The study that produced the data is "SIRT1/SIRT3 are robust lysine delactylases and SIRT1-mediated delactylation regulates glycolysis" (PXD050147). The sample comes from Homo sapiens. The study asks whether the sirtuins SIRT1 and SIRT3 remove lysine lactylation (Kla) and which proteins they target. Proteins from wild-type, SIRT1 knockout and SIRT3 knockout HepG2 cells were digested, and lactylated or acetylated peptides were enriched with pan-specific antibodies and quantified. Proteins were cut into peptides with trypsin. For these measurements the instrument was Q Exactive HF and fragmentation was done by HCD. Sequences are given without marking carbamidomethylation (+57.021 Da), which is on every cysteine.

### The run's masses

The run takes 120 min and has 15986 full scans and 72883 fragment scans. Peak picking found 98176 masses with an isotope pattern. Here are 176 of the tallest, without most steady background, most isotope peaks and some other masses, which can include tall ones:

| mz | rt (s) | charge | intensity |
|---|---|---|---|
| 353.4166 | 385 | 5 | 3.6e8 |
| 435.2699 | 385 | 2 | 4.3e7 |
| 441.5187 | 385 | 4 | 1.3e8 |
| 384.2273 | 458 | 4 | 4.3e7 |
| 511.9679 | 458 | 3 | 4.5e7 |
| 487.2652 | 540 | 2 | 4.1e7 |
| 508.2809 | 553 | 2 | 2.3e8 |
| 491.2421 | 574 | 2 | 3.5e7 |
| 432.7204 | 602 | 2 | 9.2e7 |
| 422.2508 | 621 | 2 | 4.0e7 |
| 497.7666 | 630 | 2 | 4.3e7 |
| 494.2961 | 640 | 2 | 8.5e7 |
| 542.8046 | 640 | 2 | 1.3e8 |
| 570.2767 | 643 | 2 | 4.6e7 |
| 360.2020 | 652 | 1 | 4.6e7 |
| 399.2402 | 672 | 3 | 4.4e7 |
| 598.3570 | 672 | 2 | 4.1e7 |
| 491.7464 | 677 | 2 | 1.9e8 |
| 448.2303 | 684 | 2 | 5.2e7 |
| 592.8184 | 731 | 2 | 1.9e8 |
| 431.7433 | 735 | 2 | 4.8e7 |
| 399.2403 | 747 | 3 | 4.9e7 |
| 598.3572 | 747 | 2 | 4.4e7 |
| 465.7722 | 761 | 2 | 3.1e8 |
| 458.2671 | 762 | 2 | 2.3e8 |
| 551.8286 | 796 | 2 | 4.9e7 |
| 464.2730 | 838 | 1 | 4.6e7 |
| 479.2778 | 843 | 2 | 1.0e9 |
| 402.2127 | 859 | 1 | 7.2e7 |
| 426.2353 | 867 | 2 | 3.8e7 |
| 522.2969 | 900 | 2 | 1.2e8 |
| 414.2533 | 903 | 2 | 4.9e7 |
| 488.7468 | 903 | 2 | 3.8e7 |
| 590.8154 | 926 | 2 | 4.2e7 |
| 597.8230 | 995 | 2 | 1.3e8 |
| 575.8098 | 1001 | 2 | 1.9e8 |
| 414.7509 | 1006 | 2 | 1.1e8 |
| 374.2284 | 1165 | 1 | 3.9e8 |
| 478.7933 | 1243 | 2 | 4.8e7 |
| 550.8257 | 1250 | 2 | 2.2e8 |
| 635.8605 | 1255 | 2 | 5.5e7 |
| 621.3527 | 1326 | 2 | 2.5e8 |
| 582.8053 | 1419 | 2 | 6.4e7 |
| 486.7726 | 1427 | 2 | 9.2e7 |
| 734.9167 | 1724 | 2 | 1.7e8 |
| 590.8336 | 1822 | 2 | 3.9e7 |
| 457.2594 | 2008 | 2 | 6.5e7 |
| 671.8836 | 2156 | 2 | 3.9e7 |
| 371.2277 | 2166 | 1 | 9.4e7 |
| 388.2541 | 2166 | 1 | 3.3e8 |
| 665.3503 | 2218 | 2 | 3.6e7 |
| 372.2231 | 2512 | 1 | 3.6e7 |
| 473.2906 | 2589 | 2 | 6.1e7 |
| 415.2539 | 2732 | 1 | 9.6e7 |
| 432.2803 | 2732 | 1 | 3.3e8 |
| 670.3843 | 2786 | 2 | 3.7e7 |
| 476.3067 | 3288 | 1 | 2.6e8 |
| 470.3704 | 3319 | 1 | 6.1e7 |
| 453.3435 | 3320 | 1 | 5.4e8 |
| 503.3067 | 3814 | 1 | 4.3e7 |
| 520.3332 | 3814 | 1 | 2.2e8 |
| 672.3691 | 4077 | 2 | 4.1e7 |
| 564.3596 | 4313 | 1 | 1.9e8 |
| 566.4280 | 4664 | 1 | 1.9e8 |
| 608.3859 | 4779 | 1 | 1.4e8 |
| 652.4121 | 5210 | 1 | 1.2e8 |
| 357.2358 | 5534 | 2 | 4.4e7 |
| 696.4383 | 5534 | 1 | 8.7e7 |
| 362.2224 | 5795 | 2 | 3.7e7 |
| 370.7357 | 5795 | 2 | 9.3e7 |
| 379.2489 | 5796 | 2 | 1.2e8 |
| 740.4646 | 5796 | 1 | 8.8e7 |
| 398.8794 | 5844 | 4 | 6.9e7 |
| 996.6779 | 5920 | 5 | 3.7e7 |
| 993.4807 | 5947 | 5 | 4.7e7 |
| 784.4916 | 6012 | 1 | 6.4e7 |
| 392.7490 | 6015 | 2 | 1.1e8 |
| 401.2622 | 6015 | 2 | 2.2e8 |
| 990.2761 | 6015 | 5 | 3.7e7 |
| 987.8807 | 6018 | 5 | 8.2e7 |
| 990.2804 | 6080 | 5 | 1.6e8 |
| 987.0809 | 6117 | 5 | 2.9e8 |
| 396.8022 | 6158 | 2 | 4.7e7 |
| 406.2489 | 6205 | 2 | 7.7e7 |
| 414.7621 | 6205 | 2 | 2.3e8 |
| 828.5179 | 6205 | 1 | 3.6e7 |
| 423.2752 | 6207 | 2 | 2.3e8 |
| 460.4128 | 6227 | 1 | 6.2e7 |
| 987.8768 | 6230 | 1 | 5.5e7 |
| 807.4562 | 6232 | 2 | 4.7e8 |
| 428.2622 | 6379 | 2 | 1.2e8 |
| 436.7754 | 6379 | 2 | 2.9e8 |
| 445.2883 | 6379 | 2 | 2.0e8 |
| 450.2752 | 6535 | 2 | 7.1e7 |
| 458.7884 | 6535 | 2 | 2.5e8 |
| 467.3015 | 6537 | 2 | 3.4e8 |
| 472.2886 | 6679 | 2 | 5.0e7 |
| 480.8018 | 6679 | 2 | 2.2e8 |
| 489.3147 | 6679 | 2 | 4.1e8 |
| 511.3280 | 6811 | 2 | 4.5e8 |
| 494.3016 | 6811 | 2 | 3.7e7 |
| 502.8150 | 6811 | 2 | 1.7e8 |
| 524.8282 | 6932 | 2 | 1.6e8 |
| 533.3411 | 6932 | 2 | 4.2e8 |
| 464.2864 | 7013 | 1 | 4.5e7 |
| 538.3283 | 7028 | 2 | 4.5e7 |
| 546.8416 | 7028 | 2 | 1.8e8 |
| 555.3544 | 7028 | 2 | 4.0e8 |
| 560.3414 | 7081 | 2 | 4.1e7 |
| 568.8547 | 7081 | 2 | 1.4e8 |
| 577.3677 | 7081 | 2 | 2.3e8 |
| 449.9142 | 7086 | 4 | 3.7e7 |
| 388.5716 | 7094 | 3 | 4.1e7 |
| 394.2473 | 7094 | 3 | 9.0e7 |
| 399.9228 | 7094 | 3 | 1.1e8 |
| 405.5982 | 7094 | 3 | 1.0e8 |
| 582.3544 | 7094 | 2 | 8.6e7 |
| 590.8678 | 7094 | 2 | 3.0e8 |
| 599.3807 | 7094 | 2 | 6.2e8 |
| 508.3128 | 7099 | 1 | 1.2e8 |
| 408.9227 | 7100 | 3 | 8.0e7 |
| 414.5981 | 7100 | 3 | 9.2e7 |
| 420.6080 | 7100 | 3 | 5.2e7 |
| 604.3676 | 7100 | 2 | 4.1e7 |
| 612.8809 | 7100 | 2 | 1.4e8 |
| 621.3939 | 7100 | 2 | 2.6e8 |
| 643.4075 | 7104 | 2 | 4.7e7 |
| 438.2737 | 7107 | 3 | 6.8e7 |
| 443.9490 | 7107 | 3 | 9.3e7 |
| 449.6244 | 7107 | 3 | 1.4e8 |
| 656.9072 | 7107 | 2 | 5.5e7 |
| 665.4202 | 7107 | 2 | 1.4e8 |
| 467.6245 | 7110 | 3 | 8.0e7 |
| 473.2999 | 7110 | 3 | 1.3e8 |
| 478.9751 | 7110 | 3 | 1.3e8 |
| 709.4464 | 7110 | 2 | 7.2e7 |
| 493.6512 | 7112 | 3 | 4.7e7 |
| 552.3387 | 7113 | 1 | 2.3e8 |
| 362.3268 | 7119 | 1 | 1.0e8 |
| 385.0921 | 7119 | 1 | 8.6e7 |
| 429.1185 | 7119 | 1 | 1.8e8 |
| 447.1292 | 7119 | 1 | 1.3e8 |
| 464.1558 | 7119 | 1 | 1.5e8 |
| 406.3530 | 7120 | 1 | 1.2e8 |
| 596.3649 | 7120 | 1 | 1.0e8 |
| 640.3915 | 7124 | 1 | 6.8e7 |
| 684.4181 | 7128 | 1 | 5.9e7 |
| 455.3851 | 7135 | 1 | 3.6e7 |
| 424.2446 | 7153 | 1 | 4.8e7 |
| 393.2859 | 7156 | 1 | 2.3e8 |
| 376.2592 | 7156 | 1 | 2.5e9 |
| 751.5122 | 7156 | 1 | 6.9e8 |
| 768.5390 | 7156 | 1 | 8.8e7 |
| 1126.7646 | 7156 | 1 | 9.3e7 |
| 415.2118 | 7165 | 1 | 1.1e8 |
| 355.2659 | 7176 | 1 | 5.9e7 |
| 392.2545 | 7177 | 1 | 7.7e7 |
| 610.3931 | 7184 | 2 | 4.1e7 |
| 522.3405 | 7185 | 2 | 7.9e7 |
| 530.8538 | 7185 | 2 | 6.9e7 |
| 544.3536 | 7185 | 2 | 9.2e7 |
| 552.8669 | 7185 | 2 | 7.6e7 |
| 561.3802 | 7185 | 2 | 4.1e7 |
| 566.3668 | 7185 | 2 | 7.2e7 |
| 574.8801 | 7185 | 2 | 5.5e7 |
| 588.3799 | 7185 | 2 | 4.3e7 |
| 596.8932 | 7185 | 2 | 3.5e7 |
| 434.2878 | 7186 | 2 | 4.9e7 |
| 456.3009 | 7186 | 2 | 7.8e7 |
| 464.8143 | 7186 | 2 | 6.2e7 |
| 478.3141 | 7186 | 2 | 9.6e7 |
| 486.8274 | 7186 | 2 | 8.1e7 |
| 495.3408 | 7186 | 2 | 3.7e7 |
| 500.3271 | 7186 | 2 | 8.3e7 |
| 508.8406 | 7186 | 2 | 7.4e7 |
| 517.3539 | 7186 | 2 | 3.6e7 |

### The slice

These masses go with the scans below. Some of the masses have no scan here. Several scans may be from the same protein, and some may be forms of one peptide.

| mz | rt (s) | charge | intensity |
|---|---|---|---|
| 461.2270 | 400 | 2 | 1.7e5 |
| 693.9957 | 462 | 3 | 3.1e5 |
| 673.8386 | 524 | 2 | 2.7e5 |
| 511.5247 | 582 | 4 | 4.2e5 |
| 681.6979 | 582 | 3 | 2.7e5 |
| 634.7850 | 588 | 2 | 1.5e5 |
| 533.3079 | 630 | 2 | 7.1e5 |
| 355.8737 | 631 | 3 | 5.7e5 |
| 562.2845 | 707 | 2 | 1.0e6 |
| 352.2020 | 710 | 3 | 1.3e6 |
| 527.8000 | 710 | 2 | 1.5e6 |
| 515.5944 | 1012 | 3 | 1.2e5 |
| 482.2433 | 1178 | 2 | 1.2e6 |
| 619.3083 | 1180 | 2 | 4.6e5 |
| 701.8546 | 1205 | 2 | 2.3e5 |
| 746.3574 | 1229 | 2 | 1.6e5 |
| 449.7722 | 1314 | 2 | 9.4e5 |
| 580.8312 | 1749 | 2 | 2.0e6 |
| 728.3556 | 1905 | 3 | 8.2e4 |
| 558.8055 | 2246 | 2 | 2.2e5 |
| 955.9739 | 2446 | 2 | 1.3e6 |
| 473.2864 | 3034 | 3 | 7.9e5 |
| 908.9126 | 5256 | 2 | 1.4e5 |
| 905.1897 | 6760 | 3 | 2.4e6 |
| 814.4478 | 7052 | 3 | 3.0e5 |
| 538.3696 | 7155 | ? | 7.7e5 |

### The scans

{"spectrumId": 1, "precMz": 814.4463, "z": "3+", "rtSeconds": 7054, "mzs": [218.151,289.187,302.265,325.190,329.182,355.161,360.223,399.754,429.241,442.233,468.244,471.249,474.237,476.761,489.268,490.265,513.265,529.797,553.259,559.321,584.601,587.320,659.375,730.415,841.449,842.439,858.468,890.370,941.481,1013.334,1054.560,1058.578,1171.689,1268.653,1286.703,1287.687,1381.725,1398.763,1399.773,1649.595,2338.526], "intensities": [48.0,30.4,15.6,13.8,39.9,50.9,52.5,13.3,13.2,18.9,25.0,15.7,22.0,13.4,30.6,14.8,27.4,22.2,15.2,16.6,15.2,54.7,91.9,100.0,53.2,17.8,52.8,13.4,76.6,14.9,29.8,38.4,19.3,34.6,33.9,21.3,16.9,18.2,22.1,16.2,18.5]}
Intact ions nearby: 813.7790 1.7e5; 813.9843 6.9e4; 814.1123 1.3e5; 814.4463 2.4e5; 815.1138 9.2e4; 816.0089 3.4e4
Peak assignments: y8 730.415 | y7 659.375 | b9 941.481 | b6 587.320 | y9-NH3 841.449 | y9 858.468 | y4 360.223 | internal-PEQ 355.161 | y2 218.151 | internal-K[Lactyl]Q 329.182 | y10 1058.578 | b12 1268.653 | y12 1286.703 | y5 489.268 | y3 289.187 | b10 1054.560 | internal-PEQL 468.244 | y10²⁺ 529.797 | internal-PTFGA 474.237 | y11 1171.689 | b13 1381.725 | y5-H2O 471.249
Assignment: LPTFGAPEQLVDLK[Lactyl]QAGLEAAAK isolated at M+2 - very likely, 90%

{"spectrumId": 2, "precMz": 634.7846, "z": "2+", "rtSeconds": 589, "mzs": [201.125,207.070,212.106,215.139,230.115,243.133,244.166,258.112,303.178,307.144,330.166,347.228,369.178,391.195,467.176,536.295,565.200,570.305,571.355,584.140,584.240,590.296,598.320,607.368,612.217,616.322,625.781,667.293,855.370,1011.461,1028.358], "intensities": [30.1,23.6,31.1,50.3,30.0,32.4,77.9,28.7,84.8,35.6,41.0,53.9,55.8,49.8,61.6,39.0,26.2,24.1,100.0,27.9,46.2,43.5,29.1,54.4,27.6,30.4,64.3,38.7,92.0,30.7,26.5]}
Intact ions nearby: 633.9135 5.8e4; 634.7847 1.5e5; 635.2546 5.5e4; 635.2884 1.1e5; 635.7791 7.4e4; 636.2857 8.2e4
Peak assignments: y6 855.370 | prec-H2O²⁺ 625.781 | y3 467.176 | y4 667.293 | y2 307.144 | y8 1011.461 | a2 230.115 | b2 258.112
Assignment: QEGVSTK[Lactyl]CCK - very likely, 90%

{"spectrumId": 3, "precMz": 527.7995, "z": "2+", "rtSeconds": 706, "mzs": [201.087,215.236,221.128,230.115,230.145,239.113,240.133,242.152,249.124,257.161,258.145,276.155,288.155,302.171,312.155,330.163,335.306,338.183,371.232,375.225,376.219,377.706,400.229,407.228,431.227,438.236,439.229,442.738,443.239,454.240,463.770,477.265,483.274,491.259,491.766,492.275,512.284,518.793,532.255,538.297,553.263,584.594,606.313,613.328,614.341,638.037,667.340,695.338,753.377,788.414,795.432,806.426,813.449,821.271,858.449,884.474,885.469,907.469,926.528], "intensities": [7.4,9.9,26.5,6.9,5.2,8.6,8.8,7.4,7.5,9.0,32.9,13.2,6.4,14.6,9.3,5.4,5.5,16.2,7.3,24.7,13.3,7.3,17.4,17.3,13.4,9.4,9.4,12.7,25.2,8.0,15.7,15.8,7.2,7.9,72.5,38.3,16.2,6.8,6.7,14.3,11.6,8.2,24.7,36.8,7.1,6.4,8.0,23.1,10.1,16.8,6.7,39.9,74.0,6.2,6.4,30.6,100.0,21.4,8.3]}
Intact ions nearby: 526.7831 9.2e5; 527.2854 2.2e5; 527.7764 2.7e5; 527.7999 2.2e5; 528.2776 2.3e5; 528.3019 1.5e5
Peak assignments: y6 813.449 | y8²⁺ 492.275 | y5 613.328 | y2-H2O 258.145 | y3 375.225 | y6²⁺ 407.228 | y4 512.284 | internal-THV 338.183 | y7²⁺ 463.770 | internal-K[Lactyl]THV 538.297 | y2 276.155 | internal-K[Lactyl]TH 439.229 | y7 926.528 | b3 242.152 | internal-GIK[Lactyl] 371.232 | y8-H2O²⁺ 483.274 | prec-H2O²⁺ 518.793 | y6-H2O 795.432
Assignment: AGIK[Lactyl]THVEK - very likely, 90%

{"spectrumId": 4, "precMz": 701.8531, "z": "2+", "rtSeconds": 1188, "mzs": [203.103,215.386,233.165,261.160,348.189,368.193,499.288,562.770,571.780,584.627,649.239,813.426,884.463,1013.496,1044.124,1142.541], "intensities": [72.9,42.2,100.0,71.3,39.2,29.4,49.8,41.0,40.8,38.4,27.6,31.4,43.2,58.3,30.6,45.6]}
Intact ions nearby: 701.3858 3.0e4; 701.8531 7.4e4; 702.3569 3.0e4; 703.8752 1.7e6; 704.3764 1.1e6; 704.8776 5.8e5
Peak assignments: a2 233.165 | b2 261.160 | y9 1013.496 | y10 1142.541 | y8 884.463 | y10-H2O²⁺ 562.770 | y10²⁺ 571.780 | y4 348.189 | y7 813.426
Assignment: FLEEAK[Lactyl]QHGGSK - long shot, 35%

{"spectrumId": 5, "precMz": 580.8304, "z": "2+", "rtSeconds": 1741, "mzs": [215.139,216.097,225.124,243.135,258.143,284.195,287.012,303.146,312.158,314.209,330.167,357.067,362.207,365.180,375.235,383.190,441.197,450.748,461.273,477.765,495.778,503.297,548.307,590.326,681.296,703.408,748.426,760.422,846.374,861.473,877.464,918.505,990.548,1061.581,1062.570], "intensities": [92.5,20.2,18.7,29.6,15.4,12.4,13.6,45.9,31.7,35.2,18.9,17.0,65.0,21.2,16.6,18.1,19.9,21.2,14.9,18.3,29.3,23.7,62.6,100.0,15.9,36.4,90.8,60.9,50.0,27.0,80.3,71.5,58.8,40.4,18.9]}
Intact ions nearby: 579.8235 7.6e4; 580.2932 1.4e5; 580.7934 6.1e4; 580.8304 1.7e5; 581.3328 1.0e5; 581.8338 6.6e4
Peak assignments: y6 748.426 | y7 877.464 | y3 362.207 | y5 548.307 | y8 990.548 | y9 1061.581 | y8²⁺ 495.778 | y2-NH3 258.143 | y4 461.273 | b3 284.195
Assignment: VALEK[Lactyl]SVSQK - very likely, 90%

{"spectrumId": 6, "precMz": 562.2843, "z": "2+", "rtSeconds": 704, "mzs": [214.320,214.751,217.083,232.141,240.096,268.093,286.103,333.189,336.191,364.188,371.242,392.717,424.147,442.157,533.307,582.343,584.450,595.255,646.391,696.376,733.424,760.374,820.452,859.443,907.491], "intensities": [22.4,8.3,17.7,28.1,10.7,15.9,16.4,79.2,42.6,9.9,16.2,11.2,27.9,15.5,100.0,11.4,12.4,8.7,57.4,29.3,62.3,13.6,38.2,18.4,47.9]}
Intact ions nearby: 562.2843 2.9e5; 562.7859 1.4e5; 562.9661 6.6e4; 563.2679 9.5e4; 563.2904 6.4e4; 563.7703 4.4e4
Peak assignments: y4 533.307 | y3 333.189 | y6 733.424 | y5 646.391 | y8 907.491 | y7 820.452 | y2 232.141 | b2 217.083 | b3-H2O 286.103
Assignment: ESSSSLK[Lactyl]TGR - very likely, 90%

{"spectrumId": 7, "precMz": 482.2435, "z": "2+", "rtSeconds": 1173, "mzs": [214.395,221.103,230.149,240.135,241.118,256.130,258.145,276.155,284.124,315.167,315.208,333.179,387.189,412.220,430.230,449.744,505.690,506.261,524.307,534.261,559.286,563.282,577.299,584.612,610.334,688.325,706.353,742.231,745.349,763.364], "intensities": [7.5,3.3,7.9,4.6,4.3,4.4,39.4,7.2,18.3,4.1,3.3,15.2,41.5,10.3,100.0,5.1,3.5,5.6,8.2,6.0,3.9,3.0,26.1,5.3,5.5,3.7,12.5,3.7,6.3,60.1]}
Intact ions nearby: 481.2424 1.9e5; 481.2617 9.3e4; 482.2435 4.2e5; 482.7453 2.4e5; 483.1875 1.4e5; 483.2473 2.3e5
Peak assignments: y4 430.230 | y7 763.364 | b3 387.189 | b2 258.145 | y5 577.299 | internal-PGE 284.124 | y3 333.179 | y4-H2O 412.220 | a2 230.149 | y2 276.155 | y7-H2O 745.349 | b4 534.261 | a4 506.261 | b2-H2O 240.135 | b2-NH3 241.118 | y3-H2O 315.167 | y5-H2O 559.286 | b6 688.325
Assignment: K[Lactyl]GEFPGEK - very likely, 90%

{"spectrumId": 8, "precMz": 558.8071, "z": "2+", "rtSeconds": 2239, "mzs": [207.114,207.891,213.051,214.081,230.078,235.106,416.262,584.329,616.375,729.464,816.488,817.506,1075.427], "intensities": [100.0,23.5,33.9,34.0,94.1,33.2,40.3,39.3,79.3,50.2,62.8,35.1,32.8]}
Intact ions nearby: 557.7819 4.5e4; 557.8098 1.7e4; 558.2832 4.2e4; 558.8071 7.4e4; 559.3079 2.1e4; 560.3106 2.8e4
Peak assignments: b2 230.078 | y4 616.375 | y6 816.488 | y5 729.464 | y3 416.262 | b2-NH3 213.051
Assignment: DNASLK[Lactyl]QLR - very likely, 90%

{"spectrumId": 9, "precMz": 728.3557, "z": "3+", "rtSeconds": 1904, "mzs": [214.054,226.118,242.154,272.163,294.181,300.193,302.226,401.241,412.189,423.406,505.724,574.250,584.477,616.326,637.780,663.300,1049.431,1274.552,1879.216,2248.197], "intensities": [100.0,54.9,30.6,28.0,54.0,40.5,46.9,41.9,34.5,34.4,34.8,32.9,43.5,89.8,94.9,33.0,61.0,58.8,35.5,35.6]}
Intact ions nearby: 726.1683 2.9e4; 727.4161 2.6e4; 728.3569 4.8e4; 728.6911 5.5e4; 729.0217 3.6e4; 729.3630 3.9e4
Peak assignments: y12²⁺ 637.780 | b5 616.326 | y10 1049.431 | y12 1274.552 | internal-QP 226.118 | internal-PPV 294.181 | b3 401.241 | b2 300.193 | y6 663.300
Assignment: VK[Lactyl]TSQPPVPQGEAEEDSQGK - toss-up, 40%

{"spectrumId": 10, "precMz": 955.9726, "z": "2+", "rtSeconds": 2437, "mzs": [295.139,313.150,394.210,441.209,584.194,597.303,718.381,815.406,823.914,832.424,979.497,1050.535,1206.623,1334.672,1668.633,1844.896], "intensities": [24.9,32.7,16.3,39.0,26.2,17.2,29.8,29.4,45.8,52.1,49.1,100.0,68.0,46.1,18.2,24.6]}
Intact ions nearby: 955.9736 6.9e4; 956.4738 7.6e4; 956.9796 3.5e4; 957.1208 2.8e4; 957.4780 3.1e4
Peak assignments: y9 1050.535 | y11 1206.623 | y7 832.424 | y8 979.497 | y12 1334.672 | y15²⁺ 823.914 | internal-PSQQ 441.209 | internal-PSQ 313.150 | y6 718.381 | y7-NH3 815.406 | internal-PSQ-H2O 295.139
Assignment: YTPSQQGVAFNSGAK[Lactyl]QR - long shot, 35%

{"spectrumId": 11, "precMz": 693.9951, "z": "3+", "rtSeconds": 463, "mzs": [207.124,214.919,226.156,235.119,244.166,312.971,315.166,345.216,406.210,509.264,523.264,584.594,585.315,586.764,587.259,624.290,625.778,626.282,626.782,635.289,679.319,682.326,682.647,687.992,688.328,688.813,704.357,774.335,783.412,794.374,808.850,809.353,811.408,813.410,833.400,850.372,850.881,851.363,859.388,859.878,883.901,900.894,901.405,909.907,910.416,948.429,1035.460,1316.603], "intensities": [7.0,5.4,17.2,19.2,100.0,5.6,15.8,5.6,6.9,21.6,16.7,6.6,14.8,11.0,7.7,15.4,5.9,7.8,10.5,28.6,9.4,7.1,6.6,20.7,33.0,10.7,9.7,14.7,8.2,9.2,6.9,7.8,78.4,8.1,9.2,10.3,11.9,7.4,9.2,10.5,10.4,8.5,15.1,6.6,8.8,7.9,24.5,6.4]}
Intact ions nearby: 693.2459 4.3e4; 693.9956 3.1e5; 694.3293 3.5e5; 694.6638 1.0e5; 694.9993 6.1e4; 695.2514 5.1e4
Peak assignments: y2 244.166 | b6 811.408 | prec-H2O³⁺ iso1 688.328 | y12²⁺ 635.289 | y10 1035.460 | prec-H2O³⁺ 687.992 | internal-PH 235.119 | y2-H2O 226.156 | b8²⁺ 523.264 | b2 315.166 | b10²⁺ 624.290 | b4 585.315 | y11²⁺ 586.764 | b11²⁺ 688.813 | y12-NH3²⁺ 626.782 | b15-NH3²⁺ 859.878 | y7 704.357 | y8 833.400 | b15-H2O²⁺ 859.388 | b6-NH3 794.374 | b16-H2O²⁺ iso1 910.416 | a6 783.412 | y9 948.429 | b14-NH3²⁺ 809.353 | y12-H2O²⁺ 626.282 | internal-PH-CO 207.124 | b6²⁺ 406.210 | b14-H2O²⁺ 808.850 | b16-H2O²⁺ 909.907 | y3 345.216
Assignment: NK[Lactyl]NRPEPHSDENGSTTPK - very likely, 85%

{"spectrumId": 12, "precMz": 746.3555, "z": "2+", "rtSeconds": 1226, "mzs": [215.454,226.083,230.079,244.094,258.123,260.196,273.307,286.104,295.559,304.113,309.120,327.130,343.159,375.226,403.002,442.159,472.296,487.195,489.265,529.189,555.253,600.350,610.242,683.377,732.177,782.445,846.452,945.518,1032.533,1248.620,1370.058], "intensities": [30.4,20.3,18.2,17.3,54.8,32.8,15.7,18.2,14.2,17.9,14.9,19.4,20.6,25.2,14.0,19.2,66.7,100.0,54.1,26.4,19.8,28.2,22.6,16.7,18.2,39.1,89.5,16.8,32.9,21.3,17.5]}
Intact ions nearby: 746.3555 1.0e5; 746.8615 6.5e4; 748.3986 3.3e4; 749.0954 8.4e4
Peak assignments: y6 846.452 | y3 472.296 | y8 1032.533 | y4 600.350 | b5-H2O 529.189 | y10 1248.620 | b2-H2O 226.083 | b3-H2O 327.130 | b4-H2O 442.159 | internal-TDS-H2O 286.104 | internal-TDS 304.113 | b2 244.094 | y7 945.518
Assignment: ENTDSVVM[Oxidation]QPK[Lactyl]R - very likely, 85%

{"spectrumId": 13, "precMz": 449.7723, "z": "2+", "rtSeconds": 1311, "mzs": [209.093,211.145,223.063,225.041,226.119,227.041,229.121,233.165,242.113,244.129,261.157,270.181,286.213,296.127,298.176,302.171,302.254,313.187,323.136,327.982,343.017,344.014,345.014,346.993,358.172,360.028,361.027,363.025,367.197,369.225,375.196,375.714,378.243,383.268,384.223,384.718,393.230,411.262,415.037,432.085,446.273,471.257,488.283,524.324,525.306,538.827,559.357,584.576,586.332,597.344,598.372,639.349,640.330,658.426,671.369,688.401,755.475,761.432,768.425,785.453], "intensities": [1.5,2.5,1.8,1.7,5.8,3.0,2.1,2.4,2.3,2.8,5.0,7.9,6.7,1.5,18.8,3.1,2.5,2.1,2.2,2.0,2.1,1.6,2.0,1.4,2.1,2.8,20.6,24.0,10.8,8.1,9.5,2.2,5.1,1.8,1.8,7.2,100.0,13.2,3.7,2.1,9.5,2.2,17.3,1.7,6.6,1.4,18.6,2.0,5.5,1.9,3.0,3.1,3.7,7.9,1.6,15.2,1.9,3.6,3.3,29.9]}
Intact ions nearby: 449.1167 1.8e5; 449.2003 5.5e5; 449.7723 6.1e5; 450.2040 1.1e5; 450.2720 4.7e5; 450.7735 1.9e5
Peak assignments: y6²⁺ 393.230 | y6 785.453 | internal-PK[Lactyl] 298.176 | y4 488.283 | y5 688.401 | b3 411.262 | y3 375.196 | internal-PK[Lactyl]-CO 270.181 | y6-NH3²⁺ 384.718 | internal-PK[Lactyl]IN 525.306 | y2 261.157 | y6-NH3 768.425 | internal-PK[Lactyl]INN 639.349 | y2-NH3 244.129 | b2 211.145 | y4-NH3 471.257 | y3-NH3 358.172 | a3 383.268 | y5-NH3 671.369
Assignment: IPK[Lactyl]INNK - very likely, 90%

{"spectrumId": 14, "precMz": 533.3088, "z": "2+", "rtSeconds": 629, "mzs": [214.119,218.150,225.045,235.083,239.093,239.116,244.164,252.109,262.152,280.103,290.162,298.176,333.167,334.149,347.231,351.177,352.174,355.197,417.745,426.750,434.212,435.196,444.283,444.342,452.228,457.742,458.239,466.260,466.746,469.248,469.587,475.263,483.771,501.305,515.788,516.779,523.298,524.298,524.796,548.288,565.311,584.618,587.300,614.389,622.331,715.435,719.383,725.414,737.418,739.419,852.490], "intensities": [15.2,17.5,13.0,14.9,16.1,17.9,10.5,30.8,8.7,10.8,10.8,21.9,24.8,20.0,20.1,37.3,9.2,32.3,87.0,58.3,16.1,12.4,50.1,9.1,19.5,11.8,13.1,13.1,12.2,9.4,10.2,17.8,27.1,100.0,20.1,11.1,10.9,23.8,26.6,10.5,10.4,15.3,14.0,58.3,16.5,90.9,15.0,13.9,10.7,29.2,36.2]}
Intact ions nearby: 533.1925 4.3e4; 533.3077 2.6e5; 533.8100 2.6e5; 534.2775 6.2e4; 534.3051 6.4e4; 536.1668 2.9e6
Peak assignments: y4 501.305 | y6 715.435 | y7-H2O²⁺ 417.745 | y7²⁺ 426.750 | y5 614.389 | y3 444.283 | b3 351.177 | y7 852.490 | internal-GPK[Lactyl] 355.197 | internal-NH 252.109 | y8²⁺ 483.771 | prec-NH3²⁺ 524.796 | b3-H2O 333.167 | prec-H2O²⁺ 524.298 | internal-PK[Lactyl] 298.176 | y2 347.231 | b3-NH3 334.149 | b4 452.228 | y8-NH3²⁺ 475.263 | b6 622.331 | b4-H2O 434.212 | b2 214.119 | b7 719.383 | b4-NH3 435.196 | b5-NH3 548.288 | b5 565.311
Assignment: VNHTLGPK[Lactyl]K - toss-up, 60%; else VNHTLGPKK[Lactyl] - long shot, 30%
Positional isomers that this scan does not fully resolve.

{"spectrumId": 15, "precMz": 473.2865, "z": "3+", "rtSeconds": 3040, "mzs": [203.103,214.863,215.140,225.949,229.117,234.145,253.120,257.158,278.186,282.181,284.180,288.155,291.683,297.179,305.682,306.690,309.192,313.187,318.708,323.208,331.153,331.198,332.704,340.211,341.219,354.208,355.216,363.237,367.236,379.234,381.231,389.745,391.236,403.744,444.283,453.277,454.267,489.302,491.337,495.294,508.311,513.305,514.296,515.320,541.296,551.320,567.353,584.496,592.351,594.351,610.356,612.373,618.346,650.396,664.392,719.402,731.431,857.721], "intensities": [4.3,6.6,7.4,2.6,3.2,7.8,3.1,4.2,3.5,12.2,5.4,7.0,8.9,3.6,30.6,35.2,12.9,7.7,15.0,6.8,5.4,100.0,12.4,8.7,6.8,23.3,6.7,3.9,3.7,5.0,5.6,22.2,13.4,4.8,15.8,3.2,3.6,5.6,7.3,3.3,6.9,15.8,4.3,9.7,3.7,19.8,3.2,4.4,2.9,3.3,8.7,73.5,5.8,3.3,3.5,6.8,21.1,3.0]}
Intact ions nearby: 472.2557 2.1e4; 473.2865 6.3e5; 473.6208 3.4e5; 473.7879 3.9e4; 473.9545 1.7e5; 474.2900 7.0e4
Peak assignments: y3 331.198 | y6 612.373 | y6²⁺ 306.690 | b5²⁺ 305.682 | b6²⁺ 354.208 | y4 444.283 | b4 513.305 | internal-PPPV 391.236 | internal-PAL 282.181 | y5 515.320 | b5 610.356 | y2 234.145 | y3-H2O 313.187 | b2 288.155 | internal-KPP 323.208 | internal-PALP 379.234 | b7²⁺ 403.744 | b4²⁺ 257.158 | b4-H2O 495.294 | y9²⁺ 453.277 | b5-H2O 592.351
Assignment: SK[Lactyl]KPPPVPALPSK - likely, 70%

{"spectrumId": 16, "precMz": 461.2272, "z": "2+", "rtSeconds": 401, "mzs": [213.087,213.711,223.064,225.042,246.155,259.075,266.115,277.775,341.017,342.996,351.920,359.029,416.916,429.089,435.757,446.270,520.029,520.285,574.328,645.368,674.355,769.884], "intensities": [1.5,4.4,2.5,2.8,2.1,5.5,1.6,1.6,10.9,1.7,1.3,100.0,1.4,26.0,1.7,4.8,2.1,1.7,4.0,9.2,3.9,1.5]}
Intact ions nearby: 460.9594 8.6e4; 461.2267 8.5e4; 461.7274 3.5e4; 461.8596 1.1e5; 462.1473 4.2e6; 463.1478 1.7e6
Peak assignments: y5 645.368 | b2-H2O 259.075 | y3 446.270 | y4 574.328 | y2 246.155 | b2-CH4SO 213.087
Assignment: EM[Oxidation]AQK[Lactyl]AR - toss-up, 40%

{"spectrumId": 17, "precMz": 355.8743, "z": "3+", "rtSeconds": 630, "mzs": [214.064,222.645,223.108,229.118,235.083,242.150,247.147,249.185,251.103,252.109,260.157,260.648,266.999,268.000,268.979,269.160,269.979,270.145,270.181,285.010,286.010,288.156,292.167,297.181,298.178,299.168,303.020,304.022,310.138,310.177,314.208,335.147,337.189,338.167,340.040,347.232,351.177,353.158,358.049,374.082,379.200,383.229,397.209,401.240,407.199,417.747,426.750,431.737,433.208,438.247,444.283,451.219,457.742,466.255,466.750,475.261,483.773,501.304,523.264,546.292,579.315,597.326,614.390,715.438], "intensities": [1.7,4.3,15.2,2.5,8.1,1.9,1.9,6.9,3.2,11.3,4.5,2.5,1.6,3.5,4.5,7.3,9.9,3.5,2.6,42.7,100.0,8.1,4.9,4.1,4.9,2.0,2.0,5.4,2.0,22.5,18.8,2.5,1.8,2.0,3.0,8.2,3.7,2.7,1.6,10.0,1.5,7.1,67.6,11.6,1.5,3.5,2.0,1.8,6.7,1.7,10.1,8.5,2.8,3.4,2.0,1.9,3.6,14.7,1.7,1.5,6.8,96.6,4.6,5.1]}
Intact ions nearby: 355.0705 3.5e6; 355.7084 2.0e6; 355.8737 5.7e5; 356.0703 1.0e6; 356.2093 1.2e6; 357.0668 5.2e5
Peak assignments: y4 501.304 | y3 444.283 | y2 347.232 | y6 715.438 | y5 614.390 | y3²⁺ 222.645 | b3 351.177 | y8²⁺ 483.773 | y7-H2O²⁺ 417.747 | y7²⁺ 426.750 | y8-NH3²⁺ 475.261
Assignment: VNHTLGPK[Lactyl]K - long shot, 35%

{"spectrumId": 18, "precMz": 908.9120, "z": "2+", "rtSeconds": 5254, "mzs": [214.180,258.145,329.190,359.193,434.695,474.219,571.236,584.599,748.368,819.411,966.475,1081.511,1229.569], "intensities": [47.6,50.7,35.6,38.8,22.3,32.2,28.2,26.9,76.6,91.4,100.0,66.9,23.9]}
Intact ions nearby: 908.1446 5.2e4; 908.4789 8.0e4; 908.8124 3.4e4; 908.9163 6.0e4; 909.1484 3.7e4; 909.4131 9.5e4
Peak assignments: y9 966.475 | y8 819.411 | y7 748.368 | y10 1081.511 | b2 258.145 | b3 359.193 | y3 329.190 | b4 474.219 | b5-H2O 571.236
Assignment: K[Lactyl]GTDDFDFAGSFQGPR - very likely, 90%

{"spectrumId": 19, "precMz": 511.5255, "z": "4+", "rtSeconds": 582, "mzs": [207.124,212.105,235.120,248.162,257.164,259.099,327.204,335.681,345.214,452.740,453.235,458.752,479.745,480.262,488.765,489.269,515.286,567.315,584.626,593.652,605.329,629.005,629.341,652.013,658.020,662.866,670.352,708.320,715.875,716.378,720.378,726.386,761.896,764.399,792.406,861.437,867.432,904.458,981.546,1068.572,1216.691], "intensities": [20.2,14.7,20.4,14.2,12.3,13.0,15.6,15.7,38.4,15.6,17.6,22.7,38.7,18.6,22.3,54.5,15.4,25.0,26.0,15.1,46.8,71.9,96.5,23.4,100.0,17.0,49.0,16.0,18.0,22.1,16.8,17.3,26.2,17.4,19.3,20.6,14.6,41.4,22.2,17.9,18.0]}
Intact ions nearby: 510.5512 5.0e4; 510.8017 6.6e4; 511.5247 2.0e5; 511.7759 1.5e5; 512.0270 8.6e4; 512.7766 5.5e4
Peak assignments: y17³⁺ 658.020 | y16³⁺ iso1 629.341 | y16³⁺ 629.005 | y6 670.352 | y15³⁺ 605.329 | y8 904.458 | y3 345.214 | y14³⁺ 567.315 | y12²⁺ iso1 716.378 | internal-PH 235.120 | internal-PH-CO 207.124 | y12²⁺ 715.875 | y6²⁺ 335.681 | y8²⁺ 452.740 | y3-H2O 327.204 | y5-H2O 515.286 | b3-H2O 212.105 | y2 248.162
Assignment: ASANLRPK[Lactyl]TQPHHSTPTK - very likely, 85%

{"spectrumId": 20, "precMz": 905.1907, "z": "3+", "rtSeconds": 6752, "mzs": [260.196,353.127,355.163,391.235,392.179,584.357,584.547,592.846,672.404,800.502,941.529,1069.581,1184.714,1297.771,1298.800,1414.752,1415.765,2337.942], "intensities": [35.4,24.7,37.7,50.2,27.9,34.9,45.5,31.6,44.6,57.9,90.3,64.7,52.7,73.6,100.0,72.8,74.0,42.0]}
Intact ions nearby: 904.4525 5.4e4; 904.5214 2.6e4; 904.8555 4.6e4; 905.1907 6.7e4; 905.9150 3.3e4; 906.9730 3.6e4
Peak assignments: y8 941.529 | y13 iso1 1415.765 | b12 1297.771 | y13 1414.752 | y10 1069.581 | b8 800.502 | b11 1184.714 | internal-PPPV 391.235 | y2 260.196 | b11²⁺ 592.846
Assignment: KPPPVPALPSK[Lactyl]LPTFGAPEQLVDLK isolated at M+2 - toss-up, 40%

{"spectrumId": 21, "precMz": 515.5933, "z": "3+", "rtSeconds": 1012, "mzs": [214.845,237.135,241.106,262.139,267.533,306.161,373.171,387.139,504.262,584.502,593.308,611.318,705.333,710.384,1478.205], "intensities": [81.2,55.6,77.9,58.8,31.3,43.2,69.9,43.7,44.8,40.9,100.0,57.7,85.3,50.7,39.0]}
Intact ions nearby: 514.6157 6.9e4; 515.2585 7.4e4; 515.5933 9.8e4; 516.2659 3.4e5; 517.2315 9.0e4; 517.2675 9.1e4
Peak assignments: b5-H2O 593.308 | y6 705.333 | y3-H2O 373.171 | y2 262.139 | b5 611.318 | b2 237.135 | b6 710.384 | y4 504.262 | b5²⁺ 306.161
Assignment: VHSK[Lactyl]SVESNIEDK isolated at M+1 - very likely, 90%

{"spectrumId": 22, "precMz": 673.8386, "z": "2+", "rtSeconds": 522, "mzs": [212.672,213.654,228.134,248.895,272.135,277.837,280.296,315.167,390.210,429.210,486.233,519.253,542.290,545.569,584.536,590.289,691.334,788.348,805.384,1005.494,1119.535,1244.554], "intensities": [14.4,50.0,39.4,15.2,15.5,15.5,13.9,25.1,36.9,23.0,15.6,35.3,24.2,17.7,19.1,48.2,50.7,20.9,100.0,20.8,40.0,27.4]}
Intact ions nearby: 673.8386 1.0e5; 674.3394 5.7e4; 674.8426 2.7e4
Peak assignments: y7 805.384 | y6 691.334 | y5 590.289 | y9 1119.535 | b2 228.134 | y3 390.210 | y4 519.253 | internal-NK[Lactyl] 315.167 | b4 542.290 | internal-NNK[Lactyl] 429.210 | y7-NH3 788.348 | y8 1005.494
Assignment: INNK[Lactyl]NTAESQR - very likely, 90%

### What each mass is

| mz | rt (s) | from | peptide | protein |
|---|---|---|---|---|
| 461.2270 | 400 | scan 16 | EM[Oxidation]AQK[Lactyl]AR (only a guess) | SNW1, if the peptide is right |
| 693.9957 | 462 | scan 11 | NK[Lactyl]NRPEPHSDENGSTTPK | CEBPZ |
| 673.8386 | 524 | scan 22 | INNK[Lactyl]NTAESQR | CEBPZ |
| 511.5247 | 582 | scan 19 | ASANLRPK[Lactyl]TQPHHSTPTK | GTF3C1 |
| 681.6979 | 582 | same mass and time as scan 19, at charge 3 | ASANLRPK[Lactyl]TQPHHSTPTK | GTF3C1 |
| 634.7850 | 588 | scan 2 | QEGVSTK[Lactyl]CCK | GTF3C1 |
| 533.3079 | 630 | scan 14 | VNHTLGPK[Lactyl]K (site uncertain) | GTF3C1 |
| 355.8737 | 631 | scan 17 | VNHTLGPK[Lactyl]K (only a guess) | GTF3C1, if the peptide is right |
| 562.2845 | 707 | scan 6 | ESSSSLK[Lactyl]TGR | GTF3C1 |
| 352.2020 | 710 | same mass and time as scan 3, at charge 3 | AGIK[Lactyl]THVEK | SNW1 |
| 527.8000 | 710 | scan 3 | AGIK[Lactyl]THVEK | SNW1 |
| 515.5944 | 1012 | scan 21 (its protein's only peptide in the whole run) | VHSK[Lactyl]SVESNIEDK isolated at M+1 | BRCA1 (rests on one peptide) |
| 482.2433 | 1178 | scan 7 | K[Lactyl]GEFPGEK | GTF3C1 |
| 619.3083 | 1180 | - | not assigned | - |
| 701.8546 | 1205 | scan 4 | FLEEAK[Lactyl]QHGGSK (only a guess) | SNW1, if the peptide is right |
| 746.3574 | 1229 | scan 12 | ENTDSVVM[Oxidation]QPK[Lactyl]R | CEBPZ |
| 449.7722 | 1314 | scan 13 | IPK[Lactyl]INNK | CEBPZ |
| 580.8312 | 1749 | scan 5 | VALEK[Lactyl]SVSQK | SNW1 |
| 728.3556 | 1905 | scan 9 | VK[Lactyl]TSQPPVPQGEAEEDSQGK (only a guess) | GTF3C1, if the peptide is right |
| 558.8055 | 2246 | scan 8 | DNASLK[Lactyl]QLR | CEBPZ |
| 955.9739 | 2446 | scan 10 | YTPSQQGVAFNSGAK[Lactyl]QR (only a guess) | SNW1, if the peptide is right |
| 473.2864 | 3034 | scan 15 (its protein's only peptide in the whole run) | SK[Lactyl]KPPPVPALPSK (uncertain) | TRIM25, if the peptide is right (rests on one peptide) |
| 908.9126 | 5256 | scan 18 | K[Lactyl]GTDDFDFAGSFQGPR | CEBPZ |
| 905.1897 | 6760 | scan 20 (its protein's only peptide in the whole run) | KPPPVPALPSK[Lactyl]LPTFGAPEQLVDLK isolated at M+2 (only a guess) | TRIM25, if the peptide is right (rests on one peptide) |
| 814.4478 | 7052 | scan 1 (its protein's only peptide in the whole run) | LPTFGAPEQLVDLK[Lactyl]QAGLEAAAK isolated at M+2 | TRIM25 (rests on one peptide) |
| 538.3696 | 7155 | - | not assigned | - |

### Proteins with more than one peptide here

- Scans 2, 6, 7, 14 and 19: 5 peptides of General transcription factor 3C polypeptide 1 (GTF3C1, Q12789). These scans cover residues 500-517, 591-600, 647-656, 1233-1240 and 1482-1490 of its 2109 residues. Scans 9 and 17 may belong here too.
- Scans 3 and 5: 2 peptides of SNW domain-containing protein 1 (SNW1, Q13573). These scans cover residues 149-158 and 336-344 of its 536 residues. Scans 4, 10 and 16 may belong here too.
- Scans 8, 11, 12, 13, 18 and 22: 6 peptides of CCAAT/enhancer-binding protein zeta (CEBPZ, Q03701). These scans cover residues 120-133, 141-158, 771-782, 949-964 and 1006-1014 of its 1054 residues.